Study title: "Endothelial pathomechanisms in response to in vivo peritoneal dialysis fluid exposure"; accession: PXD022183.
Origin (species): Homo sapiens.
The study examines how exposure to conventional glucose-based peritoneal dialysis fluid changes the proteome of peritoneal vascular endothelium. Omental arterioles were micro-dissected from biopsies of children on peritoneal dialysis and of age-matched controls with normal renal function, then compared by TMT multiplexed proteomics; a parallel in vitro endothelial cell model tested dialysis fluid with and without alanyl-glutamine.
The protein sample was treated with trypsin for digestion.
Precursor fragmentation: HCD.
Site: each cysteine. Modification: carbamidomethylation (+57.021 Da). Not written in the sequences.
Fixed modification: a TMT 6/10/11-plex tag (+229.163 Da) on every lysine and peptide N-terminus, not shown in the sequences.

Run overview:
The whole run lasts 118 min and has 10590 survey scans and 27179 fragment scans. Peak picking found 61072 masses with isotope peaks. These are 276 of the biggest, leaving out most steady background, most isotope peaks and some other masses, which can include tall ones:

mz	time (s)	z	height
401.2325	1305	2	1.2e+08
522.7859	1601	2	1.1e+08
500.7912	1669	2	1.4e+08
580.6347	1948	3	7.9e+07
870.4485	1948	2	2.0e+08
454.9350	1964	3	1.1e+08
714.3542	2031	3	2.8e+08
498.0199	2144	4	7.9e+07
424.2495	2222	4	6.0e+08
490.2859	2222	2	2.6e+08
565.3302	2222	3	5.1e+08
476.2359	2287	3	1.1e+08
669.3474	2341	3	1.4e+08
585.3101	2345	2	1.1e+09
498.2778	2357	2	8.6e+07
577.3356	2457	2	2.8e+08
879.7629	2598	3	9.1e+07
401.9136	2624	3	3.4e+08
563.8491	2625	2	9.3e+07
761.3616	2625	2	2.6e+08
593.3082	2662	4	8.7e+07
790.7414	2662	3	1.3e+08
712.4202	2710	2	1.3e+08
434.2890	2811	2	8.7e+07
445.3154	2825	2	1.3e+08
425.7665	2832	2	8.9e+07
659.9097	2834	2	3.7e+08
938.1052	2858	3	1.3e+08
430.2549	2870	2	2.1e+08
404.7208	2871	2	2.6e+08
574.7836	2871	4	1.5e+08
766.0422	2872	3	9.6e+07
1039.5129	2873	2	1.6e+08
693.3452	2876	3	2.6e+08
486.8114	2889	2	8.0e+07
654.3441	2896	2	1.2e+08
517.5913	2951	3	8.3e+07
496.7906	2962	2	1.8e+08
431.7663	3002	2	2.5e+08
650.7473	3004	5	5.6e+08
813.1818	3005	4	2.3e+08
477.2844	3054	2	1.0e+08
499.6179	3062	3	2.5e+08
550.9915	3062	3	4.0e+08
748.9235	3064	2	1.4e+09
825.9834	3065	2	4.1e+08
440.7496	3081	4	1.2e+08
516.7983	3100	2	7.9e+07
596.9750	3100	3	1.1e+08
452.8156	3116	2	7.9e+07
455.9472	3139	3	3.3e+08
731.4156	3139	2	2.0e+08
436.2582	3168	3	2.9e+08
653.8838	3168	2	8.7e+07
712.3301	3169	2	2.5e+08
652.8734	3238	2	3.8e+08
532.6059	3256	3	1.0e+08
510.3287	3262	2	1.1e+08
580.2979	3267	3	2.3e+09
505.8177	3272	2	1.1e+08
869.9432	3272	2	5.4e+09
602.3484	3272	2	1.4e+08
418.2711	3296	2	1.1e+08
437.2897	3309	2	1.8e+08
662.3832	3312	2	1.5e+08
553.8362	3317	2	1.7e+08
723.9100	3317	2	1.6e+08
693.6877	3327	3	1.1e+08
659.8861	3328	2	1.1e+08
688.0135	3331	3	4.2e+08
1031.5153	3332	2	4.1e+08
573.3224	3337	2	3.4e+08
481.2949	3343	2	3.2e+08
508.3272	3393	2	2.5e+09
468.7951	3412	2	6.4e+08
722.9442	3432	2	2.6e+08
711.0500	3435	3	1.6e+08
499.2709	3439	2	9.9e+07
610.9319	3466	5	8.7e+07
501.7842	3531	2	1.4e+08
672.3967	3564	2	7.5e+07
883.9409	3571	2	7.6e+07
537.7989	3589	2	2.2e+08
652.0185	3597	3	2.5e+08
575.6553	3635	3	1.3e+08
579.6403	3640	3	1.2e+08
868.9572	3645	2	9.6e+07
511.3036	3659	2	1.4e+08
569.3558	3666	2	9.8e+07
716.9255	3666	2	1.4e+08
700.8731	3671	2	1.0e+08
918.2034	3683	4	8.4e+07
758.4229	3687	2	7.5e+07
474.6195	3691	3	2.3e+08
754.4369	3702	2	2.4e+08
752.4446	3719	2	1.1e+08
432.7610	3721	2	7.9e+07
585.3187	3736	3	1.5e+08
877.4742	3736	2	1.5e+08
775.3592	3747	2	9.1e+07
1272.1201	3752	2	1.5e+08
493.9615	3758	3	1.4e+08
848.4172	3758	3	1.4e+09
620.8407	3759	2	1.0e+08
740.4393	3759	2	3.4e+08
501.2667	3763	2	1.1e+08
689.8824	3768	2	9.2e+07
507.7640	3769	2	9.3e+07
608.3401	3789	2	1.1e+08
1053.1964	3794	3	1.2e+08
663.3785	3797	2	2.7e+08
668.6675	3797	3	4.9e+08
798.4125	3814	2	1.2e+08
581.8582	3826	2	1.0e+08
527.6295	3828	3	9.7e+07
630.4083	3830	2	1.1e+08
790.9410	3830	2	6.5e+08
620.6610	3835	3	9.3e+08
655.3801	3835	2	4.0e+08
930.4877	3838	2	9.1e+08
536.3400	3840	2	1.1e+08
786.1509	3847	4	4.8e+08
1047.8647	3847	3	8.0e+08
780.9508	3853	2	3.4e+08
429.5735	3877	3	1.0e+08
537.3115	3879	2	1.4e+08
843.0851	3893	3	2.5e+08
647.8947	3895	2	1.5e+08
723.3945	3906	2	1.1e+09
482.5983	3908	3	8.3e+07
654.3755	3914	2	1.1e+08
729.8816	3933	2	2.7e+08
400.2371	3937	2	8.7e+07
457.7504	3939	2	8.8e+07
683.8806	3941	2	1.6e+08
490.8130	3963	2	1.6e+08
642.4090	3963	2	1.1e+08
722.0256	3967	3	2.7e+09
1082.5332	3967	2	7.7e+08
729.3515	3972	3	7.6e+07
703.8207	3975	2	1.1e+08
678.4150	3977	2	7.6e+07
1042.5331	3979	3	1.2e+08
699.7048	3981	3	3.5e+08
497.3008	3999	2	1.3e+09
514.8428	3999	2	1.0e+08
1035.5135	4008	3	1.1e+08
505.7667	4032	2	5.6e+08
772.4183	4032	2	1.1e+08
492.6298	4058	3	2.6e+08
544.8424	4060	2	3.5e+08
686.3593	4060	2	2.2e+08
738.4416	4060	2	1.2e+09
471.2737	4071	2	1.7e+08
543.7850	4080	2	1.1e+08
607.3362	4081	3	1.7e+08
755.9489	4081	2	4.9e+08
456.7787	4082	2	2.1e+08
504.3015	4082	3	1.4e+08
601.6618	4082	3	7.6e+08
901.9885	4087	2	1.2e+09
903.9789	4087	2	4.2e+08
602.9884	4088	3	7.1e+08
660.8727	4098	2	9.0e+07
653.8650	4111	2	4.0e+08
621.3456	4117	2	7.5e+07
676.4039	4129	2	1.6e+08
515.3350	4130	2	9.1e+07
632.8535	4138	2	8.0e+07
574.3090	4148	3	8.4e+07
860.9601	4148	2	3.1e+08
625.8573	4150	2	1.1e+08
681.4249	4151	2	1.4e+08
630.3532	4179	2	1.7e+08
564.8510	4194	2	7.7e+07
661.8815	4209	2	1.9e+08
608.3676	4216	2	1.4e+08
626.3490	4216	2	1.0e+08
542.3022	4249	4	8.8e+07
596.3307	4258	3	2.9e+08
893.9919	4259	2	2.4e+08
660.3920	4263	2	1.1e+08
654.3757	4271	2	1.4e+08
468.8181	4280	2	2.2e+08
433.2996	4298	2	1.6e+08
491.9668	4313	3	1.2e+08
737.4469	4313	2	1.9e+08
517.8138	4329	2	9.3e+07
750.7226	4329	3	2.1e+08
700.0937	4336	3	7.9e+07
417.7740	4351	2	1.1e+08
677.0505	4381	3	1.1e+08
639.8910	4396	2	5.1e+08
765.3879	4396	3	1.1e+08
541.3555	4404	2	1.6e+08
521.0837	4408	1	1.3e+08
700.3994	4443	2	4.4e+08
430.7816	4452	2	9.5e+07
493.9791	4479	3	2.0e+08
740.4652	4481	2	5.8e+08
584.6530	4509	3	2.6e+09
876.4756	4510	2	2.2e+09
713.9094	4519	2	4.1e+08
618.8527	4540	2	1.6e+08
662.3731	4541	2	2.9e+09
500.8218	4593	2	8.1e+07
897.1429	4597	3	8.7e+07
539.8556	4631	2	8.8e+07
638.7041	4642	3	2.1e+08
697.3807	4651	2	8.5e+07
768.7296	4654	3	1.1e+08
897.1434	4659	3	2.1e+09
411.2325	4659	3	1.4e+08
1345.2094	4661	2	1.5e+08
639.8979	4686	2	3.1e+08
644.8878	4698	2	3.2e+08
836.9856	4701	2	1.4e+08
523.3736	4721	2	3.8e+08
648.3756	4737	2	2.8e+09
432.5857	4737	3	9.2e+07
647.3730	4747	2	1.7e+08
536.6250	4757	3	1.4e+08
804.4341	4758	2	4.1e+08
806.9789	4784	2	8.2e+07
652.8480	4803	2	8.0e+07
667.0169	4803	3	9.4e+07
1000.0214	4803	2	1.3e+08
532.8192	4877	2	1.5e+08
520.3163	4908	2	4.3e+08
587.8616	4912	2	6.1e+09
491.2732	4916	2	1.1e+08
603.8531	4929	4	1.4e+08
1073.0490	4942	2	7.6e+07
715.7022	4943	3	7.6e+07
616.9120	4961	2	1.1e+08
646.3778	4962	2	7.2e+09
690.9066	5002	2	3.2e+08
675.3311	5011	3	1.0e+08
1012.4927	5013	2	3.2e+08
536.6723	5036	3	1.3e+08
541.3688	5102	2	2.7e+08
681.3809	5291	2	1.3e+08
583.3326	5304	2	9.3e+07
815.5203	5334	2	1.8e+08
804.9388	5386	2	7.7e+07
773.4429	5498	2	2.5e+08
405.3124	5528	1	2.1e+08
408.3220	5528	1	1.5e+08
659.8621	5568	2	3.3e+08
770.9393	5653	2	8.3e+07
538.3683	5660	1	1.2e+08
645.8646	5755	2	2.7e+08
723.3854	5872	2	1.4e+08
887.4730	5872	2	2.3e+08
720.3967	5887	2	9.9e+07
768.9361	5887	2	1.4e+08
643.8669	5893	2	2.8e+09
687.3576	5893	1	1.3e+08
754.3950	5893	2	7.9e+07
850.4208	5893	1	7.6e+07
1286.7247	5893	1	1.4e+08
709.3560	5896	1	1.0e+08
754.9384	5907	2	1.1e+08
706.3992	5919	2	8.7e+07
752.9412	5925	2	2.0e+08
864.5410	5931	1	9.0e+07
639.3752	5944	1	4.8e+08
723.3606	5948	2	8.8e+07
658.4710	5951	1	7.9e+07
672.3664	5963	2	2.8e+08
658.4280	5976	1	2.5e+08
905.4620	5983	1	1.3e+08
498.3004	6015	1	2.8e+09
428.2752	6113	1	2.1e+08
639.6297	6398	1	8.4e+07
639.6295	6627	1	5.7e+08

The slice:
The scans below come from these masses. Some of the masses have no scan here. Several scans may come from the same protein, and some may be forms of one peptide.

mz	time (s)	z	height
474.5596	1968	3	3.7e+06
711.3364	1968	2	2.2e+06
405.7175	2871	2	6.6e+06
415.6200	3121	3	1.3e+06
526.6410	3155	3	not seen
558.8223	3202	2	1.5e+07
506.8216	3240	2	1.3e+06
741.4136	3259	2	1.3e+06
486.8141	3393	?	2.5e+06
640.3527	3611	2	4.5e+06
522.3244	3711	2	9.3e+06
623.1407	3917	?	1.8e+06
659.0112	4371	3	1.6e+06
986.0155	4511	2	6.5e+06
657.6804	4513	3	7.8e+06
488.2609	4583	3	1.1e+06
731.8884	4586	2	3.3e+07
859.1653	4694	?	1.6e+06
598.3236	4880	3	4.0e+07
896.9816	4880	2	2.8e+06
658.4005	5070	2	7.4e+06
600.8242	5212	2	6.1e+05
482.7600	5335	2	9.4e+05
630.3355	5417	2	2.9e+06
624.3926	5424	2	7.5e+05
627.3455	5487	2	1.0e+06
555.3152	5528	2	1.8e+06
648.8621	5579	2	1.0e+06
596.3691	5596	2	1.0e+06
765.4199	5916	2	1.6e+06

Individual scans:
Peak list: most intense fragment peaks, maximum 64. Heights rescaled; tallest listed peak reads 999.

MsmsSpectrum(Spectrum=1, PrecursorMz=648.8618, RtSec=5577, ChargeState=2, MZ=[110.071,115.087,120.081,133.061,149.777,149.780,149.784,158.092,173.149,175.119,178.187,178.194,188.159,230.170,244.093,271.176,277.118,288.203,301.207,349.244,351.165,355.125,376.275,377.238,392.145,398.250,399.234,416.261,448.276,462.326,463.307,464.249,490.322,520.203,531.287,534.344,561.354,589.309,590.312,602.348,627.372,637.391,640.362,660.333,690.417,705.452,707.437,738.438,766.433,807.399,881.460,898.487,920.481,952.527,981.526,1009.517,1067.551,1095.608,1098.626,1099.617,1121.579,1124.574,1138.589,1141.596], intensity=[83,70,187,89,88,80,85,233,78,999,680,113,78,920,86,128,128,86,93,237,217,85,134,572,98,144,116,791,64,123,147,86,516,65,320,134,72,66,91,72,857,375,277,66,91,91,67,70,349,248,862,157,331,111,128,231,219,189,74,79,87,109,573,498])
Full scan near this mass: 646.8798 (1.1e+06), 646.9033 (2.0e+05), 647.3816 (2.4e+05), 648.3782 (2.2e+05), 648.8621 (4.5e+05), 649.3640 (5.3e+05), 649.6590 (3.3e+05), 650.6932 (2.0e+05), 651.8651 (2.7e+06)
Best match: FIFEDQIR
Est. probability: 99%
What each peak is:
ion	m/z
y_1	175.12
y_2	288.20
y_3	416.26
y_4	531.29
y_5	660.33
y_6	807.40
y_7	920.48
b_1	377.24
b_2	490.32
b_3	637.39
b_4	766.43
b_5	881.46
b_6	1009.52
y_1-NH3	158.09
y_2-NH3	271.18
y_3-H2O	398.25
y_3-NH3	399.23
a_1	349.24
a_2	462.33
a_4	738.44
a_6	981.53
int DQ	244.09
int FE	277.12
int FED	392.15
int FEDQ	520.20
imm F	120.08
intact tag	230.17

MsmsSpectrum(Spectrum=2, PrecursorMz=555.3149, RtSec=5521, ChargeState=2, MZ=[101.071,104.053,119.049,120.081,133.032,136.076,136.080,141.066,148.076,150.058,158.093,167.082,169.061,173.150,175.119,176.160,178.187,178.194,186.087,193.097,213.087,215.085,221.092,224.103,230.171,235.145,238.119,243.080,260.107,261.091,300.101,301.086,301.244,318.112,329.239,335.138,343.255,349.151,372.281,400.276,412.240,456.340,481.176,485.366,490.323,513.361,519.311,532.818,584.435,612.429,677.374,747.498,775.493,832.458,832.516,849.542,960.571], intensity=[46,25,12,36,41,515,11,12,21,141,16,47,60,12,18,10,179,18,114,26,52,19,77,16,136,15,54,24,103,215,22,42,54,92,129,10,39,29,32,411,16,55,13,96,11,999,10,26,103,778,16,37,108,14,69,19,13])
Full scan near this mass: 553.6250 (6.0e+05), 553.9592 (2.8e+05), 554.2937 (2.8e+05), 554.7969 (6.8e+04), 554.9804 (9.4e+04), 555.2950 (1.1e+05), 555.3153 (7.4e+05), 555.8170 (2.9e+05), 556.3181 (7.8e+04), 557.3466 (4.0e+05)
Best match: VALVYGQM
Est. probability: 99%
What each peak is:
ion	m/z
y_1	150.06
y_3	335.14
b_1	329.24
b_2	400.28
b_3	513.36
b_4	612.43
b_5	775.49
b_6	832.52
b_7	960.57
y_2-H2O	260.11
y_2-NH3	261.09
y_3-NH3	318.11
y_4-NH3	481.18
a_1	301.24
a_2	372.28
a_3	485.37
a_4	584.44
a_5	747.50
int GQ-CO	158.09
int GQ	186.09
int YG-CO	193.10
int YG	221.09
int YGQ	349.15
imm Q	101.07
imm M	104.05
imm Y	136.08
intact tag	230.17

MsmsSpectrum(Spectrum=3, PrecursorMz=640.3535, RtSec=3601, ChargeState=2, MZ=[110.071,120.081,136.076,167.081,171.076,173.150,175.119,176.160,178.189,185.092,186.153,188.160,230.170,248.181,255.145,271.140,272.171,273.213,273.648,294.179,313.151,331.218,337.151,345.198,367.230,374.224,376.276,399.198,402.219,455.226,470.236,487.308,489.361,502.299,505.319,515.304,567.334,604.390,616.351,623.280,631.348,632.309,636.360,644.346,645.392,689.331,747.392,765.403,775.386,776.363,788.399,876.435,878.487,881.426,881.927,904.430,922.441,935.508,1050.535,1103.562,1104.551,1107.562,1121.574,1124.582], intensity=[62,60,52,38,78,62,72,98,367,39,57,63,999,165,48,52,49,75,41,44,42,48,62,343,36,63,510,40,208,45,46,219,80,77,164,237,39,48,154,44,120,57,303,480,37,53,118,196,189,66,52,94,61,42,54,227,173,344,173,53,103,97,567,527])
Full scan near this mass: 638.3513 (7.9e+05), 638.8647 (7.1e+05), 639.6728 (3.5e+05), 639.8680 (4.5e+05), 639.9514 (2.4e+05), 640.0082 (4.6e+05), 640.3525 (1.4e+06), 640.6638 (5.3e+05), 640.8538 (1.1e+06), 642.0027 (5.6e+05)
Best match: DGLEMEK
Est. probability: 99%
What each peak is:
ion	m/z
y_1	376.28
y_2	505.32
y_3	636.36
y_4	765.40
y_5	878.49
y_6	935.51
b_1	345.20
b_2	402.22
b_3	515.30
b_4	644.35
b_5	775.39
b_6	904.43
y_4-H2O	747.39
a_2	374.22
a_3	487.31
a_4	616.35
a_6	876.44
precursor-H2O++	631.35
intact tag	230.17

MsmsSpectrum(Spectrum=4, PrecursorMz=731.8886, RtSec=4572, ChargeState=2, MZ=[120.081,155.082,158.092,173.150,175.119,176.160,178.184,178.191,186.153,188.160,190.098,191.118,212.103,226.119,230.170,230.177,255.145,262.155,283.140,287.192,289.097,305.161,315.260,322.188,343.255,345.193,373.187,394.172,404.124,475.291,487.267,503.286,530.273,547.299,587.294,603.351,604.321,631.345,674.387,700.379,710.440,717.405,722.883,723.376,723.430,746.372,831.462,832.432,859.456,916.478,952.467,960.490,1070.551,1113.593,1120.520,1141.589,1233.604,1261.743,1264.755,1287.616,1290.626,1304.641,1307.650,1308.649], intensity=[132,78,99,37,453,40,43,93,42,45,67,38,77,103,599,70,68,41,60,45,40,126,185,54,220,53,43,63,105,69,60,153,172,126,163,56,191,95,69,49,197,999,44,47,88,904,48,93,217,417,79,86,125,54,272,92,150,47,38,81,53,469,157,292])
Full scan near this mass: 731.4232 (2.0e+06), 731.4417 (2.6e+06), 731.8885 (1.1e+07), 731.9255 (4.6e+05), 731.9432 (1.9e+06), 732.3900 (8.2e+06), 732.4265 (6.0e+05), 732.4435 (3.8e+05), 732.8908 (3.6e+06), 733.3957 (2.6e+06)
Best match: LCQDLGPGAFR
Est. probability: 99%
What each peak is:
ion	m/z
y_1	175.12
y_2	322.19
y_5	547.30
y_6	604.32
y_7	717.41
y_8	832.43
y_9	960.49
y_10	1120.52
b_1	343.26
b_2	503.29
b_3	631.35
b_4	746.37
b_5	859.46
b_6	916.48
b_8	1070.55
b_9	1141.59
y_1-NH3	158.09
y_2-NH3	305.16
y_5-NH3	530.27
y_6-NH3	587.29
y_7-NH3	700.38
a_1	315.26
a_2	475.29
a_3	603.35
a_5	831.46
a_9	1113.59
precursor-H2O++	722.88
precursor-NH3++	723.38
int GP	155.08
int GPG	212.10
int PGA	226.12
int GPGA	283.14
int CQ	289.10
int PGAF	373.19
int CQD	404.12
imm F	120.08
intact tag	230.17

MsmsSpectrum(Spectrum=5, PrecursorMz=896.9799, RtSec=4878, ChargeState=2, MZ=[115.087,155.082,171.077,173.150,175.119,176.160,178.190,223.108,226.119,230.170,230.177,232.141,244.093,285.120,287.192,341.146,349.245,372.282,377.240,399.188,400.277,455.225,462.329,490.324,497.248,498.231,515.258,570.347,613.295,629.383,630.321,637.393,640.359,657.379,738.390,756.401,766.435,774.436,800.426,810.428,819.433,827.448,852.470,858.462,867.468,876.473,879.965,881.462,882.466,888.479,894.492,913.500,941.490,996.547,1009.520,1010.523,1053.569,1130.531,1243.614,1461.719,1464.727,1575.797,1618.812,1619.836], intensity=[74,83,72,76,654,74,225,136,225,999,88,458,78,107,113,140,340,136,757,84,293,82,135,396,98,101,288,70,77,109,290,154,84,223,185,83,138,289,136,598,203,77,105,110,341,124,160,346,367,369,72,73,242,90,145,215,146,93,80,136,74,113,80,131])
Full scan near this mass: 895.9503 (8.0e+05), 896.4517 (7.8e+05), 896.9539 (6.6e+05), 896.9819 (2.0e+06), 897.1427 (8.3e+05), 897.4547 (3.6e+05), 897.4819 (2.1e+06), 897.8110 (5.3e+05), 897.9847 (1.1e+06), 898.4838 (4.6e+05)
Relative to scan 1, the neutral mass is about 496.24 Da heavier. The peaks in common include scan 1's b_1, b_2, b_3, b_4, b_5, b_6 and y_1.
Best match: FIFEDQIRPQDR
Est. probability: 99%
What each peak is:
ion	m/z
y_1	175.12
y_4	515.26
b_1	377.24
b_2	490.32
b_3	637.39
b_4	766.44
b_5	881.46
b_6	1009.52
y_4-H2O	497.25
y_4-NH3	498.23
y_7-H2O	894.49
a_1	349.25
a_2	462.33
int PQD	341.15
intact tag	230.17
b_5 13C	882.47

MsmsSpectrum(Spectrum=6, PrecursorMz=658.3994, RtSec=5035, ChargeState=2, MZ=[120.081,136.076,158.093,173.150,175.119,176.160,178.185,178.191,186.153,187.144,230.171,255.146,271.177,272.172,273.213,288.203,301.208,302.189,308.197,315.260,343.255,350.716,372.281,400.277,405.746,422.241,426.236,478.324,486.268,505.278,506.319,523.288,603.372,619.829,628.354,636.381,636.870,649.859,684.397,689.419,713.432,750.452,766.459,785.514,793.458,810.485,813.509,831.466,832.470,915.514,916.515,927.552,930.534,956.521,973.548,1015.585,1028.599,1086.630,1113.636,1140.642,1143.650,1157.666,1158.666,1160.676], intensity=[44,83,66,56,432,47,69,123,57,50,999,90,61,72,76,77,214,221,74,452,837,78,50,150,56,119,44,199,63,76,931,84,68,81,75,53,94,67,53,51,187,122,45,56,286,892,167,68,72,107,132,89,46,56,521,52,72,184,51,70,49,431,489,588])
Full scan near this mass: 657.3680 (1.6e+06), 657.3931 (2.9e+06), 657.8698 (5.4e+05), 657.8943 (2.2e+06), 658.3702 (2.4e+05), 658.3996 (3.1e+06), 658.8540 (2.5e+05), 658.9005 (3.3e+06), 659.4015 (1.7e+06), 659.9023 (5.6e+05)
Best match: LYPPLNTIR
Est. probability: 99%
What each peak is:
ion	m/z
y_1	175.12
y_2	288.20
y_6	713.43
y_7	810.49
y_7++	405.75
y_8	973.55
b_1	343.26
b_2	506.32
b_3	603.37
b_5	813.51
b_6	927.55
b_7	1028.60
y_1-NH3	158.09
y_2-NH3	271.18
y_4-NH3	486.27
y_7-NH3	793.46
y_8-NH3	956.52
a_1	315.26
a_2	478.32
a_5	785.51
int PPL	308.20
int PPLN	422.24
int PLNT	426.24
int PPLNT	523.29
imm Y	136.08
intact tag	230.17

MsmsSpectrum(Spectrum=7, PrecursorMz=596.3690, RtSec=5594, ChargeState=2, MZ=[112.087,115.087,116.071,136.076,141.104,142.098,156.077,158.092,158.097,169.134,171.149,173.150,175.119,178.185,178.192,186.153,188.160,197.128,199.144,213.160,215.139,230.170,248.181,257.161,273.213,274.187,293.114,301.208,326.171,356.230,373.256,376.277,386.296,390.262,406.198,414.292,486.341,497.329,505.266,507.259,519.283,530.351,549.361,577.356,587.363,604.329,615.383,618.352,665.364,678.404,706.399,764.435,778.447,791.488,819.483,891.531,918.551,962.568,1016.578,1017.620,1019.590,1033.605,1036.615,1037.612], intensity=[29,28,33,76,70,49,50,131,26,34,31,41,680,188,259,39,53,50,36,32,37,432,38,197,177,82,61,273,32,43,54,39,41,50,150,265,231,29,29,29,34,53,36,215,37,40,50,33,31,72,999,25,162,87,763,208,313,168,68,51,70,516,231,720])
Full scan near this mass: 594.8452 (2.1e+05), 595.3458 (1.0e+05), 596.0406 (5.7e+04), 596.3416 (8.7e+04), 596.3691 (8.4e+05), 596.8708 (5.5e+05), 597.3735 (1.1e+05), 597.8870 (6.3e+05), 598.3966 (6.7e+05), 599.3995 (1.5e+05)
Best match: YAELIVVR
Est. probability: 30%
Close rivals: YALEIVVR (prob. 25%); AYELIVVR (prob. 25%)
The order of two neighbouring residues is in doubt.
What each peak is (first sequence):
ion	m/z
y_1	175.12
y_2	274.19
y_3	373.26
y_4	486.34
b_4	706.40
b_5	819.48
b_6	918.55
b_7	1017.62
y_1-NH3	158.09
y_2-NH3	257.16
y_3-NH3	356.23
a_4	678.40
a_5	791.49
precursor-H2O++	587.36
imm R-NH3	112.09
imm Y	136.08
intact tag	230.17

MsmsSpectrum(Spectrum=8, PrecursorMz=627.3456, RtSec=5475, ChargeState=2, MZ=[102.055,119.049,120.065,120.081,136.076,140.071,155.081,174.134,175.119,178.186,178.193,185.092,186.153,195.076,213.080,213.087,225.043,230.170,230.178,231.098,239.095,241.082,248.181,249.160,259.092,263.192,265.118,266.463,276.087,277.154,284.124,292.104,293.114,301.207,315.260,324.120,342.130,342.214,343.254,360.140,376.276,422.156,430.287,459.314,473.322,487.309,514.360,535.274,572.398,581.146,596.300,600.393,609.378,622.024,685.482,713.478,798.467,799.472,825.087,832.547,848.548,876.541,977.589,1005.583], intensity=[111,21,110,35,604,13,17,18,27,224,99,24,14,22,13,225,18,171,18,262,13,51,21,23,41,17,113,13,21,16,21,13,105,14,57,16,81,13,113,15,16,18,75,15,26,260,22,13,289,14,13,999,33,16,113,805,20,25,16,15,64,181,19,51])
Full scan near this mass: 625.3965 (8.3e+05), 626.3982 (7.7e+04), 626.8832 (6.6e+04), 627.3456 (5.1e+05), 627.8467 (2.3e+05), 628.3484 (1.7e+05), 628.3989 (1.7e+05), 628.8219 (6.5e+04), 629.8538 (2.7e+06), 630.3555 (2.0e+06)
Best match: ISGLIYEET
Est. probability: 99%
What each peak is:
ion	m/z
y_1	120.07
b_1	343.25
b_2	430.29
b_3	487.31
b_4	600.39
b_5	713.48
b_6	876.54
b_7	1005.58
y_1-H2O	102.06
y_2-H2O	231.10
y_3-H2O	360.14
a_1	315.26
a_3	459.31
a_4	572.40
a_5	685.48
a_6	848.55
a_7	977.59
int EE-H2O	241.08
int IY-CO	249.16
int EE	259.09
int YE-CO	265.12
int IY	277.15
int YE	293.11
int YEE	422.16
imm Y	136.08
intact tag	230.17

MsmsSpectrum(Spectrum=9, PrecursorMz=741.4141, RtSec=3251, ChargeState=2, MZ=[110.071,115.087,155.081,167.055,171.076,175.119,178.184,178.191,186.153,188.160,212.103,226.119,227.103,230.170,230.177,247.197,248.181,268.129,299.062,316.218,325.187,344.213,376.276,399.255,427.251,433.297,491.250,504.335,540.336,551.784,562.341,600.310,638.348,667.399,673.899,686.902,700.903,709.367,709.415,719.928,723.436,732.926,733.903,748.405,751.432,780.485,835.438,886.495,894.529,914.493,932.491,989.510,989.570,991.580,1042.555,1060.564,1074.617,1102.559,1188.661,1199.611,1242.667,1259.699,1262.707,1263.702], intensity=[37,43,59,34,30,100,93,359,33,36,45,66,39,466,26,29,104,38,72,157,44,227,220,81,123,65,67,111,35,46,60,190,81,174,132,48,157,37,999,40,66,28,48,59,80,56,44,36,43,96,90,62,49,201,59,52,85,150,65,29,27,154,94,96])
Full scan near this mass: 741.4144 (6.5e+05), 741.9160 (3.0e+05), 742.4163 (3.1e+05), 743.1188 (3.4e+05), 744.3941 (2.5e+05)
Best match: NM(+15.99)PNLYQK
Est. probability: 99%
What each peak is:
ion	m/z
y_1	376.28
y_2	504.34
y_3	667.40
y_4	780.49
y_5	894.53
y_6	991.58
b_1	344.21
b_2	491.25
y_7-CH4SO	1074.62
b_2-CH4SO	427.25
b_4-CH4SO	638.35
b_5-CH4SO	751.43
b_6-CH4SO	914.49
b_7-CH4SO	1042.56
a_1	316.22
precursor-CH4SO++	709.42
intact tag	230.17

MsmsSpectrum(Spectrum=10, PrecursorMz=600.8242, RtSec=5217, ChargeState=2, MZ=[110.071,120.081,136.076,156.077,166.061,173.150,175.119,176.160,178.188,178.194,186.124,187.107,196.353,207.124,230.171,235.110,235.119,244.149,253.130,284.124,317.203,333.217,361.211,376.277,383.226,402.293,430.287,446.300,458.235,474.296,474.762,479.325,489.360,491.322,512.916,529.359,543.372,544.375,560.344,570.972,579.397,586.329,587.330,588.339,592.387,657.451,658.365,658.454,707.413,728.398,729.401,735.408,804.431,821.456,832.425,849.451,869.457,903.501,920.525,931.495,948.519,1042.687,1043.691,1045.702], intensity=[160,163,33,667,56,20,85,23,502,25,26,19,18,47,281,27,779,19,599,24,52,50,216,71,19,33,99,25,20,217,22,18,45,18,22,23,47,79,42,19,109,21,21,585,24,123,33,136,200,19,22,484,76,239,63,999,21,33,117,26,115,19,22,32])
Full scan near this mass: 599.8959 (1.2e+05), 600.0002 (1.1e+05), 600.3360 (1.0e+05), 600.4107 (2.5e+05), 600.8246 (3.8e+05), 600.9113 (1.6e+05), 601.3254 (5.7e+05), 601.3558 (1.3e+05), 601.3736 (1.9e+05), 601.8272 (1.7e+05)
Best match: MLNFNVPH
Est. probability: 99%
What each peak is:
ion	m/z
y_1	156.08
y_2	253.13
b_1	361.21
b_2	474.30
b_3	588.34
b_4	735.41
b_5	849.45
b_6	948.52
y_2-H2O	235.12
b_5-NH3	832.43
b_6-NH3	931.50
a_1	333.22
a_2	446.30
a_3	560.34
a_4	707.41
a_5	821.46
a_6	920.53
imm H	110.07
imm F	120.08
intact tag	230.17

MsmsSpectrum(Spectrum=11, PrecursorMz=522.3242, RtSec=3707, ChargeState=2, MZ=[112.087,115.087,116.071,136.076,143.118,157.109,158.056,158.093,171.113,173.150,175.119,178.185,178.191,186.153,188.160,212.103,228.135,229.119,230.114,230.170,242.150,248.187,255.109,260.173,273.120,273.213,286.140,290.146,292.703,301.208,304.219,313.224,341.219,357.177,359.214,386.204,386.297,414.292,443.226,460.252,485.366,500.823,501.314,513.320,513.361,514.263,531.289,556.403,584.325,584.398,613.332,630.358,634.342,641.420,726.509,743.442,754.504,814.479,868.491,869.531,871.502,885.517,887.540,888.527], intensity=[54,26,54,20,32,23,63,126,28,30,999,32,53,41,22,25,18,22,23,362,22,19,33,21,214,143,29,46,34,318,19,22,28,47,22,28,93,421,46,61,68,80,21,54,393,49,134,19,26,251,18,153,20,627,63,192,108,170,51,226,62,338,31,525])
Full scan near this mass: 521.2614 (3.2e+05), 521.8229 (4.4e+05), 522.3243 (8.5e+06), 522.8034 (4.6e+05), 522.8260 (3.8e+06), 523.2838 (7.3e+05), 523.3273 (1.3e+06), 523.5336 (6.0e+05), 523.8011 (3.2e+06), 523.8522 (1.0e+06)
Best match: ALVAGIDR
Est. probability: 99%
What each peak is:
ion	m/z
y_1	175.12
y_2	290.15
y_4	460.25
y_5	531.29
y_6	630.36
y_7	743.44
b_1	301.21
b_2	414.29
b_3	513.36
b_4	584.40
b_5	641.42
b_6	754.50
b_7	869.53
y_1-H2O	157.11
y_1-NH3	158.09
y_2-NH3	273.12
y_3-NH3	386.20
y_4-NH3	443.23
y_5-NH3	514.26
y_6-NH3	613.33
a_1	273.21
a_2	386.30
a_3	485.37
a_4	556.40
a_6	726.51
precursor-H2O++	513.32
int VA-CO	143.12
int VA	171.11
int VAG	228.14
int ID	229.12
int AGI	242.15
int GID	286.14
int LVAG	341.22
int AGID	357.18
imm R-NH3	112.09
intact tag	230.17

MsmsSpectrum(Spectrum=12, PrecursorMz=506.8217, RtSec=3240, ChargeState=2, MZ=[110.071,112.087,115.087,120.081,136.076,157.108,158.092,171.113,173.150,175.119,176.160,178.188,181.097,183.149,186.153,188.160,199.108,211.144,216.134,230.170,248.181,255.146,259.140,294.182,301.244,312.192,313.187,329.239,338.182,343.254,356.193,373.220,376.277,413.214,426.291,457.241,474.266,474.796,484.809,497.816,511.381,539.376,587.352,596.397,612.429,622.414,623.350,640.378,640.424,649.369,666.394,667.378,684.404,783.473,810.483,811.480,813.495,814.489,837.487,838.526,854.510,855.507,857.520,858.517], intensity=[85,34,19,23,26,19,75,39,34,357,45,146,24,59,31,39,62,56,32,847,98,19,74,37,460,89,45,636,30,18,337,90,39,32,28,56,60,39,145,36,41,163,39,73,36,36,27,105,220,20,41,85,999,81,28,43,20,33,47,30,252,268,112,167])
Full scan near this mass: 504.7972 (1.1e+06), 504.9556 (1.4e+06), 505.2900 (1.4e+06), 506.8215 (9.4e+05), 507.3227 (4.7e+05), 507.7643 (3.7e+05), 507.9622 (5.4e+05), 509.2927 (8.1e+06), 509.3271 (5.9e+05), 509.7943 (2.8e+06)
Best match: VPLTPTR
Est. probability: 98%
What each peak is:
ion	m/z
y_1	175.12
y_3	373.22
y_4	474.27
y_5	587.35
y_5++	294.18
y_6	684.40
b_1	329.24
b_2	426.29
b_3	539.38
b_4	640.42
b_6	838.53
y_1-H2O	157.11
y_1-NH3	158.09
y_2-NH3	259.14
y_3-NH3	356.19
y_4-NH3	457.24
y_6-H2O	666.39
y_6-NH3	667.38
b_4-H2O	622.41
a_1	301.24
a_3	511.38
a_4	612.43
precursor-H2O++	497.82
int TP-CO	171.11
int TP-H2O	181.10
int PL-CO	183.15
int TP	199.11
int PL	211.14
int PLT	312.19
imm R-NH3	112.09
intact tag	230.17

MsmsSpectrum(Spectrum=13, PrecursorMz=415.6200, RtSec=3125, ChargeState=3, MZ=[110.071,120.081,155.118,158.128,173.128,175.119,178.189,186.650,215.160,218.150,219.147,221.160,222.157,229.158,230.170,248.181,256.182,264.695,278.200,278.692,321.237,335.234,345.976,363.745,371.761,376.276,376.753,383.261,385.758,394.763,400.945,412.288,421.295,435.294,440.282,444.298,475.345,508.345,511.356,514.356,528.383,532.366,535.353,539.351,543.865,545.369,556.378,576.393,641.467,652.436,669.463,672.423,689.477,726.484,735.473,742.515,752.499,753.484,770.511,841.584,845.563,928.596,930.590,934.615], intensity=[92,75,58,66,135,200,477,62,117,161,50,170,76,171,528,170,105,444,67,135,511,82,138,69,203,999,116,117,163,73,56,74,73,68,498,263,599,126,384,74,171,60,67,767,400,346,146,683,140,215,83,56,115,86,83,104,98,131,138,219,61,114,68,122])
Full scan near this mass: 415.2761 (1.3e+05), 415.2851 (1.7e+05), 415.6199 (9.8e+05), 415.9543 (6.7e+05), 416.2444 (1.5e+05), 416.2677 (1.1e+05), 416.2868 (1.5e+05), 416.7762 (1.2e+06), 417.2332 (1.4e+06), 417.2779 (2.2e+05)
Best match: GLRITVK
Est. probability: 95%
What each peak is:
ion	m/z
y_1	376.28
y_2	475.35
y_3	576.39
y_4	689.48
b_3	556.38
b_3++	278.69
b_4	669.46
b_4++	335.23
b_5	770.51
b_5++	385.76
b_6++	435.29
b_3-NH3	539.35
b_4-NH3	652.44
b_5-H2O	752.50
b_5-NH3	753.48
b_5-H2O++	376.75
a_3	528.38
a_4	641.47
a_5	742.52
intact tag	230.17

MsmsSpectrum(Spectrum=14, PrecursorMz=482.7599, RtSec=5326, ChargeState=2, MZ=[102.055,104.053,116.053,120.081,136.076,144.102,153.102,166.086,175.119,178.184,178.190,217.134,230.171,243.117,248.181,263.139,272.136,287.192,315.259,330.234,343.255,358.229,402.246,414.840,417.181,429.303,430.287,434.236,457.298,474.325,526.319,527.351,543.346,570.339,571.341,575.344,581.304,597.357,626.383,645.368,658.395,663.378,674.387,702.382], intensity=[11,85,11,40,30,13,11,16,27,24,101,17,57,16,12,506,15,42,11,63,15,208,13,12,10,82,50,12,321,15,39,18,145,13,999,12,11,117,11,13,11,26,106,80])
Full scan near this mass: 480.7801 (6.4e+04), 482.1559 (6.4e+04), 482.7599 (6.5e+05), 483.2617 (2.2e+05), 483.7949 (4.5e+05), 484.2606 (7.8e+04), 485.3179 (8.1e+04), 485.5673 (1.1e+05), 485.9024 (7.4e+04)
Best match: GAVNMPF
Est. probability: 98%
What each peak is:
ion	m/z
y_1	166.09
y_2	263.14
b_1	287.19
b_2	358.23
b_3	457.30
b_4	571.34
b_5	702.38
a_2	330.23
a_3	429.30
a_4	543.35
a_5	674.39
imm M	104.05
imm F	120.08
intact tag	230.17

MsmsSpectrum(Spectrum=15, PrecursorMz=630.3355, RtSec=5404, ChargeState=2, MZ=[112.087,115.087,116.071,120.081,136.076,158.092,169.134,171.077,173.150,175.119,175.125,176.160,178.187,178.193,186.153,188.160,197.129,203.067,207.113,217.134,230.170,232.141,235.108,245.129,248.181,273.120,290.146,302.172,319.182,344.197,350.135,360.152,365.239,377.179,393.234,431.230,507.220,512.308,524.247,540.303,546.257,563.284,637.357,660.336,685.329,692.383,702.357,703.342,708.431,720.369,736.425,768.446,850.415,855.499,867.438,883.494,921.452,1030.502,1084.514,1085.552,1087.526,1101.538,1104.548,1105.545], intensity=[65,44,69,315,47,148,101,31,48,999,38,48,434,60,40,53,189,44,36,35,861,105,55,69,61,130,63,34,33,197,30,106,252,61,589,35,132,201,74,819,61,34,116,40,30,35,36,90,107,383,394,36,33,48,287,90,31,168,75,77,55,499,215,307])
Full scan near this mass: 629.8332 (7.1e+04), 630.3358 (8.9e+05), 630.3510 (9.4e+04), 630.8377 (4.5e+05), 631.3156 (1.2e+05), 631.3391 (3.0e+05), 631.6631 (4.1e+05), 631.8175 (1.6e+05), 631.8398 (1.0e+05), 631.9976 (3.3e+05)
Best match: YFPVFSDR
Est. probability: 99%
What each peak is:
ion	m/z
y_1	175.12
y_2	290.15
y_3	377.18
y_4	524.25
y_6	720.37
y_7	867.44
b_1	393.23
b_2	540.30
b_3	637.36
b_4	736.43
b_5	883.49
b_7	1085.55
y_1-NH3	158.09
y_2-NH3	273.12
y_3-NH3	360.15
y_4-NH3	507.22
y_6-H2O	702.36
y_6-NH3	703.34
y_7-NH3	850.42
a_1	365.24
a_2	512.31
a_4	708.43
a_5	855.50
int PV-CO	169.13
int PV	197.13
int SD	203.07
int FS-CO	207.11
int FP-CO	217.13
int FS	235.11
int FP	245.13
int FPV	344.20
int FSD	350.14
int PVFS	431.23
int PVFSD	546.26
imm R-NH3	112.09
imm F	120.08
imm Y	136.08
intact tag	230.17

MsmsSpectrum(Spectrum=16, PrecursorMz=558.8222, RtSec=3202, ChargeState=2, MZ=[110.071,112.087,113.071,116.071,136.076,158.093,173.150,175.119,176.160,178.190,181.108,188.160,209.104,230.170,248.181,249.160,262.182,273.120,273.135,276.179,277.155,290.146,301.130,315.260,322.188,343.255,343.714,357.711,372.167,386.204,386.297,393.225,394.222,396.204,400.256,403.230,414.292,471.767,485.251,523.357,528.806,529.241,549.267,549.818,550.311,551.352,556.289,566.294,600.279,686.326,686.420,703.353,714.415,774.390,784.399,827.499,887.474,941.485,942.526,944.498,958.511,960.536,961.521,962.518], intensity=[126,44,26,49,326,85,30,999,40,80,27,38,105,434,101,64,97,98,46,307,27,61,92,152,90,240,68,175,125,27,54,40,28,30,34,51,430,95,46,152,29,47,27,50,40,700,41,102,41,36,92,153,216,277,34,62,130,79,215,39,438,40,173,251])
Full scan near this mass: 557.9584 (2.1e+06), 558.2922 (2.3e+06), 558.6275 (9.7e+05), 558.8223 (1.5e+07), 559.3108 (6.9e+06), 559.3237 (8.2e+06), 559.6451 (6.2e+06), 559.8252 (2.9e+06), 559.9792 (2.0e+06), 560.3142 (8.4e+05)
Best match: LAHYIDR
Est. probability: 95%
What each peak is:
ion	m/z
y_1	175.12
y_2	290.15
y_3	403.23
y_4	566.29
y_5	703.35
y_6	774.39
b_1	343.26
b_2	414.29
b_3	551.35
b_4	714.42
b_4++	357.71
b_5	827.50
b_6	942.53
b_6++	471.77
y_1-NH3	158.09
y_2-NH3	273.12
y_3-NH3	386.20
y_4-NH3	549.27
y_5-NH3	686.33
a_1	315.26
a_2	386.30
a_3	523.36
a_4	686.42
precursor-H2O++	549.82
precursor-NH3++	550.31
int AH-CO	181.11
int AH	209.10
int YI-CO	249.16
int HY-CO	273.14
int YI	277.16
int HY	301.13
int AHY	372.17
int AHYI	485.25
int HYID	529.24
imm H	110.07
imm R-NH3	112.09
imm Y	136.08
intact tag	230.17

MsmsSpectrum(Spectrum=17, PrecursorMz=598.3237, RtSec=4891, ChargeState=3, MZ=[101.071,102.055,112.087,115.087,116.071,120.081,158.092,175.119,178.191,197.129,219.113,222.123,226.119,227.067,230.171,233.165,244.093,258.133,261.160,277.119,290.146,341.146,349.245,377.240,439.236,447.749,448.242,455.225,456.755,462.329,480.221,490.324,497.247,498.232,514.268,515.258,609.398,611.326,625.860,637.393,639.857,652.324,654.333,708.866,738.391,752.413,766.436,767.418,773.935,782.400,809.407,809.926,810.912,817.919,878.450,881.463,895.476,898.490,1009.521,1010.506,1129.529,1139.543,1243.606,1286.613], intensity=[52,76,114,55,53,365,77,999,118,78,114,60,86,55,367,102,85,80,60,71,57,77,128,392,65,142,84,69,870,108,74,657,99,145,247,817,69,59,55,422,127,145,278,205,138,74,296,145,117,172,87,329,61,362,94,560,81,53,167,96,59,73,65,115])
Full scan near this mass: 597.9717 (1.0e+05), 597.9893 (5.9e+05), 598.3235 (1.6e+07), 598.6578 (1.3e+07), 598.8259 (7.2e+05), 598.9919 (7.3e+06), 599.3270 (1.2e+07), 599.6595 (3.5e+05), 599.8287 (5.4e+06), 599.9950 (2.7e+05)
The same neutral mass as scan 5, at another charge and at about the same time. Recurring here: that scan's b_1, b_2, b_3, b_4, b_5, b_6, y_1 and y_4.
Best match: FIFEDQIRPQDR
Est. probability: 99%
What each peak is:
ion	m/z
y_1	175.12
y_2	290.15
y_4	515.26
y_4++	258.13
y_7++	456.76
y_8++	514.27
y_10++	652.32
y_11++	708.87
b_1	377.24
b_2	490.32
b_3	637.39
b_4	766.44
b_5	881.46
b_6	1009.52
b_8++	639.86
b_10++	752.41
b_11++	809.93
y_1-NH3	158.09
y_4-H2O	497.25
y_4-NH3	498.23
y_5-NH3	654.33
y_6-NH3	767.42
y_7-NH3	895.48
y_7-H2O++	447.75
y_7-NH3++	448.24
y_8-NH3	1010.51
y_9-NH3	1139.54
y_10-NH3	1286.61
a_1	349.25
a_2	462.33
a_3	609.40
int PQ	226.12
int IF-CO	233.17
int DQ	244.09
int IF	261.16
int FE	277.12
int PQD	341.15
imm Q	101.07
imm E	102.06
imm R-NH3	112.09
imm F	120.08
intact tag	230.17

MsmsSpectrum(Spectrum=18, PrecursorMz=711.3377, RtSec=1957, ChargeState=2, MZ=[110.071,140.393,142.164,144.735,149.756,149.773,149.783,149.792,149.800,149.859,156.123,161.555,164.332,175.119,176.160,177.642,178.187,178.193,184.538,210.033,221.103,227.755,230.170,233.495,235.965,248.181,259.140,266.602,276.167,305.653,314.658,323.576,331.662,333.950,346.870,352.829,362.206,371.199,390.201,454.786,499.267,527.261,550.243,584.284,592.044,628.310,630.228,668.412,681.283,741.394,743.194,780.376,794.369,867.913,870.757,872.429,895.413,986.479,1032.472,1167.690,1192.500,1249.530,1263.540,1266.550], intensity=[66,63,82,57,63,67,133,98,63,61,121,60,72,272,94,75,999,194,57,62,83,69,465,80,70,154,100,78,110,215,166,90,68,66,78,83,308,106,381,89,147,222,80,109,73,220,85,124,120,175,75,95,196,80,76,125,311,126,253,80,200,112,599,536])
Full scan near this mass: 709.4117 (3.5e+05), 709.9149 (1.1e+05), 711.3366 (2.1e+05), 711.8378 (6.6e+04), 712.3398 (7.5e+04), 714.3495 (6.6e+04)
Best match: CHTIMNCTR
Est. probability: 99%
What each peak is:
ion	m/z
y_1	175.12
y_2	276.17
y_4	550.24
y_5	681.28
y_6	794.37
y_7	895.41
y_8	1032.47
b_1	390.20
b_2	527.26
b_3	628.31
b_4	741.39
b_4++	371.20
b_5	872.43
b_6	986.48
y_2-NH3	259.14
a_1	362.21
a_2	499.27
imm H	110.07
intact tag	230.17

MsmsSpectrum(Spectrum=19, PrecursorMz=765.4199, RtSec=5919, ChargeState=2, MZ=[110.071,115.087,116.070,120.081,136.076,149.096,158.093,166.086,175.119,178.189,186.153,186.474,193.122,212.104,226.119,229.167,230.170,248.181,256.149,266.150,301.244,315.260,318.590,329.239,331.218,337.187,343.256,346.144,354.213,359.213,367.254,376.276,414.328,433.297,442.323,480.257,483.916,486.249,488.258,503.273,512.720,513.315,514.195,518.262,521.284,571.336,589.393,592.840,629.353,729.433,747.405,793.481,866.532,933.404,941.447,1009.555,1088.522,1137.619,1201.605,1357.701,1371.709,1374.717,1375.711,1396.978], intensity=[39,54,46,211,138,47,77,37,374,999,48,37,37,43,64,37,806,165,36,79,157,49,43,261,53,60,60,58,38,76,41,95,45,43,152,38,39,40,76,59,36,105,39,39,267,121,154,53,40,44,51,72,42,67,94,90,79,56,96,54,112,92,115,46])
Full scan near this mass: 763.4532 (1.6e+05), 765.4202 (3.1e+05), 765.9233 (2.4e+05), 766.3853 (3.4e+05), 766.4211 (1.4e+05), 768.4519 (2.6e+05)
Best match: VLFFGTDQFAR
Est. probability: 99%
What each peak is:
ion	m/z
y_1	175.12
y_4	521.28
y_8	941.45
y_9	1088.52
y_10	1201.61
b_1	329.24
b_2	442.32
b_3	589.39
b_5	793.48
b_7	1009.56
b_8	1137.62
y_1-NH3	158.09
y_4-H2O	503.27
a_1	301.24
a_2	414.33
imm F	120.08
intact tag	230.17

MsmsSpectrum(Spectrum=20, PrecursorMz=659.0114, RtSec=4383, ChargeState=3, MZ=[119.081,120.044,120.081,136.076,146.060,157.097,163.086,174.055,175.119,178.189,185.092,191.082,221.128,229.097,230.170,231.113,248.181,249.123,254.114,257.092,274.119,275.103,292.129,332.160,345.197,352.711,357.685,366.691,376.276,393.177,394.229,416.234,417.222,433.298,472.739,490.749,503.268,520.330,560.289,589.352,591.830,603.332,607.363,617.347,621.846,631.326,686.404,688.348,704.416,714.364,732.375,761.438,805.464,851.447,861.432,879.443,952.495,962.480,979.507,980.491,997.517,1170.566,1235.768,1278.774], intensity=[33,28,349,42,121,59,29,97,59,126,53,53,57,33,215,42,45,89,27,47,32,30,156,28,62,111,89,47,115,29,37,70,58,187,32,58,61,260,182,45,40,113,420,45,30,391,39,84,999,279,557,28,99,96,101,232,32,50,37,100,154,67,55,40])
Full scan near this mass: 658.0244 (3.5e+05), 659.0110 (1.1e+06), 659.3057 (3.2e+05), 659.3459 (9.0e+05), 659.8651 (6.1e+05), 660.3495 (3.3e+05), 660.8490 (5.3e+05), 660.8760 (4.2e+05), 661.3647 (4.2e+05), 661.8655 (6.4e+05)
Best match: DASGATFTW(+3.99)TPSSGK
Est. probability: 90%
What each peak is:
ion	m/z
y_1	376.28
y_2	433.30
y_3	520.33
y_4	607.36
y_5	704.42
y_5++	352.71
y_6	805.46
b_1	345.20
b_2	416.23
b_3	503.27
b_4	560.29
b_5	631.33
b_6	732.38
b_7	879.44
b_8	980.49
b_9	1170.57
y_4-H2O	589.35
y_5-H2O	686.40
y_6-H2O++	394.23
b_6-H2O	714.36
b_7-H2O	861.43
b_8-H2O	962.48
a_5	603.33
a_7	851.45
a_8	952.50
int PS-CO	157.10
int PS	185.09
int TF-CO	221.13
int TF-H2O	231.11
int TF	249.12
int TW(+3.99)-H2O	274.12
int TW(+3.99)	292.13
int TW(+3.99)T	393.18
imm F	120.08
intact tag	230.17

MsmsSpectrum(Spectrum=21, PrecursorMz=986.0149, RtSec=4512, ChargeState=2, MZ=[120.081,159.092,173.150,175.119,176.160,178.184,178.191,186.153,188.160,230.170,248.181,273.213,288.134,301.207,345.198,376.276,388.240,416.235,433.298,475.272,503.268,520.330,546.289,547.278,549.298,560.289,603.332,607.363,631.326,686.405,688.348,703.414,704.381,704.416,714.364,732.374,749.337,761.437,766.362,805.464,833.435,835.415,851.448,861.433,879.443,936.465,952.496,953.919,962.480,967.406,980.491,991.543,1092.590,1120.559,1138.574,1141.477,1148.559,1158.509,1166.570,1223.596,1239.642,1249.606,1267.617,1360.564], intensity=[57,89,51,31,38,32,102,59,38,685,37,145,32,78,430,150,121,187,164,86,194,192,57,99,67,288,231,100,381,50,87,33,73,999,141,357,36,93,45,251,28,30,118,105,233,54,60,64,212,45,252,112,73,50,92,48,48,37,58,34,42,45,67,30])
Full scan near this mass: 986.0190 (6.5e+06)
Relative to scan 20, the neutral mass is about 4.00 Da lighter. Shared peaks include scan 20's b_7, b_8, y_1, y_2, y_3, y_4, y_5 and y_6. Moved by the same mass: scan 20's b_9 to 1166.57.
Best match: DASGATFTWTPSSGK
Est. probability: 99%
What each peak is:
ion	m/z
y_1	376.28
y_2	433.30
y_3	520.33
y_4	607.36
y_5	704.42
y_6	805.46
y_7	991.54
y_8	1092.59
b_1	345.20
b_2	416.24
b_3	503.27
b_4	560.29
b_5	631.33
b_6	732.37
b_7	879.44
b_8	980.49
b_9	1166.57
b_10	1267.62
y_5-H2O	686.41
b_6-H2O	714.36
b_7-H2O	861.43
b_8-H2O	962.48
b_9-H2O	1148.56
b_10-H2O	1249.61
a_2	388.24
a_3	475.27
a_5	603.33
a_6	704.38
a_7	851.45
a_8	952.50
a_9	1138.57
int TW	288.13
imm F	120.08
imm W	159.09
intact tag	230.17

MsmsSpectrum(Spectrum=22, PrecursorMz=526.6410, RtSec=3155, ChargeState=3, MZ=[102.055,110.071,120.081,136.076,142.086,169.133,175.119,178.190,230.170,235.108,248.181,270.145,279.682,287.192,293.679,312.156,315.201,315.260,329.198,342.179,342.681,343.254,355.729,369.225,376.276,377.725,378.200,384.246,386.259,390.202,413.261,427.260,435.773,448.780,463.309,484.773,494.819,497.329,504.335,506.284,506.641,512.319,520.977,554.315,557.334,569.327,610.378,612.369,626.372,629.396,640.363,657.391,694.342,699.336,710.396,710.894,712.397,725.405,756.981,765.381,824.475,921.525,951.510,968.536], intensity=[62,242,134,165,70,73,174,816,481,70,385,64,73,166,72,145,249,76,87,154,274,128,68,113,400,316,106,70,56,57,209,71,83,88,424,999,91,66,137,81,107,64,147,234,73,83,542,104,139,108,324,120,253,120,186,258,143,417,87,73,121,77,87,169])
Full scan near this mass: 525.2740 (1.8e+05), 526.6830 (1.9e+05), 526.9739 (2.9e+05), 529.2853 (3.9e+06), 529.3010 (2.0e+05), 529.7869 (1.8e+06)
Best match: RP(+15.99)SAPVDFSK
Est. probability: 70%
What each peak is:
ion	m/z
y_1	376.28
y_2	463.31
y_3	610.38
y_4	725.41
y_5	824.48
y_6	921.53
b_3++	293.68
b_4	657.39
b_4++	329.20
b_5++	377.73
b_6++	427.26
b_7	968.54
b_7++	484.77
b_3-NH3	569.33
b_4-NH3	640.36
b_7-NH3	951.51
a_4	629.40
int PVD	312.16
imm F	120.08
intact tag	230.17

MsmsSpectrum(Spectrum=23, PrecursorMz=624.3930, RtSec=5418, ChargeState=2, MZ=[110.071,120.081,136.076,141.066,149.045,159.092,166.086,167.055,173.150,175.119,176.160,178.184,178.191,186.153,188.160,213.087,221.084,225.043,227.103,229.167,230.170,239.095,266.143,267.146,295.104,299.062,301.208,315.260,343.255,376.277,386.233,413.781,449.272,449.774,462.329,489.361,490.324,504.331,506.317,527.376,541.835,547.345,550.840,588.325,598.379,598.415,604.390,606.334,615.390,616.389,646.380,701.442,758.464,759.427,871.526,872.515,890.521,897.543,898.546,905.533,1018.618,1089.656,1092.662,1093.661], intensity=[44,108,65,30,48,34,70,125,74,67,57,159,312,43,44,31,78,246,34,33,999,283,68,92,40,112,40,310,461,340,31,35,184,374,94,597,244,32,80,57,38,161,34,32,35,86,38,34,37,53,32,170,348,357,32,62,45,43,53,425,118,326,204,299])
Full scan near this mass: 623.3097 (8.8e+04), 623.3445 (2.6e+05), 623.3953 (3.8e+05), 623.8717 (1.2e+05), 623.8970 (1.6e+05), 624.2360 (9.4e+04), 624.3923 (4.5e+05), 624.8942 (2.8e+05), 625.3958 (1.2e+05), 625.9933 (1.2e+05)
Best match: LFGPDLK
Est. probability: 98%
What each peak is:
ion	m/z
y_1	376.28
y_2	489.36
y_3	604.39
y_4	701.44
y_5	758.46
y_6	905.53
b_1	343.26
b_2	490.32
b_3	547.35
b_5	759.43
b_6	872.52
a_1	315.26
a_2	462.33
precursor-H2O++	615.39
int PD	213.09
imm F	120.08
intact tag	230.17

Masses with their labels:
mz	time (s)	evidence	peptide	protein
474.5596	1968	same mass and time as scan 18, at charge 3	CHTIMNCTR	SDHB
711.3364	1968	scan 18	CHTIMNCTR	SDHB
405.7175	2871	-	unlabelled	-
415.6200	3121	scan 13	GLRITVK	RPL12
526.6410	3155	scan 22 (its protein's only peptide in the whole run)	RP(+15.99)SAPVDFSK (uncertain)	MESD, if the peptide is right (rests on one peptide)
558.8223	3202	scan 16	LAHYIDR	LMNB2 (or a close relative)
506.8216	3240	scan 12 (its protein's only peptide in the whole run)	VPLTPTR	TNS3 (rests on one peptide)
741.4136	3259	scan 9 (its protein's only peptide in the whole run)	NM(+15.99)PNLYQK	STIP1 (rests on one peptide)
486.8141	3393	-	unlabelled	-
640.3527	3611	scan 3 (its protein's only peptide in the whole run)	DGLEMEK	TPT1 (rests on one peptide)
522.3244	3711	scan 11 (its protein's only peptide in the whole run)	ALVAGIDR	RPL27 (rests on one peptide)
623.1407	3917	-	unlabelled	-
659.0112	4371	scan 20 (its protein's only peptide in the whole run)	DASGATFTW(+3.99)TPSSGK	Immunoglobulin alpha-2 heavy chain (P0DOX2) (or a close relative) (rests on one peptide)
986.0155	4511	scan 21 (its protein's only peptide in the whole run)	DASGATFTWTPSSGK	Immunoglobulin alpha-2 heavy chain (P0DOX2) (or a close relative) (rests on one peptide)
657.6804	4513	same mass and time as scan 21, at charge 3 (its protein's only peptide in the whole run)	DASGATFTWTPSSGK	Immunoglobulin alpha-2 heavy chain (P0DOX2) (or a close relative) (rests on one peptide)
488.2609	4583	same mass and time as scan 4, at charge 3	LCQDLGPGAFR	SERPINF2
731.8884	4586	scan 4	LCQDLGPGAFR	SERPINF2
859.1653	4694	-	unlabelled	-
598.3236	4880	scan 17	FIFEDQIRPQDR	SLC4A1
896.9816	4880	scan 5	FIFEDQIRPQDR	SLC4A1
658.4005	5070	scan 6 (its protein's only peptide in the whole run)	LYPPLNTIR	ME1 (rests on one peptide)
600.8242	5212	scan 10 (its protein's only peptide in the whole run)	MLNFNVPH	SCFD1 (rests on one peptide)
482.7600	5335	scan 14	GAVNMPF	TST
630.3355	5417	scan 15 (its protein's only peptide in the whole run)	YFPVFSDR	SLFN5 (rests on one peptide)
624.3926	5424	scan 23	LFGPDLK	SERPINF2
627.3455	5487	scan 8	ISGLIYEET	H4C1
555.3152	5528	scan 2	VALVYGQM	ATP5F1B
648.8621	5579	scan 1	FIFEDQIR	SLC4A1
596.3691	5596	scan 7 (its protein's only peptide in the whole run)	YAELIVVR (only a guess)	PCDH18, if the peptide is right (rests on one peptide)
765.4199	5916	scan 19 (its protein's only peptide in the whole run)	VLFFGTDQFAR	MTFMT (rests on one peptide)

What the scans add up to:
- Scans 1, 5 and 17: 2 peptides of Band 3 anion transport protein (SLC4A1, P02730). These scans cover residues 139-150 of its 911 residues.
- Scans 4 and 23: 2 peptides of Alpha-2-antiplasmin (SERPINF2, P08697). These scans cover residues 151-161 and 469-475 of its 491 residues.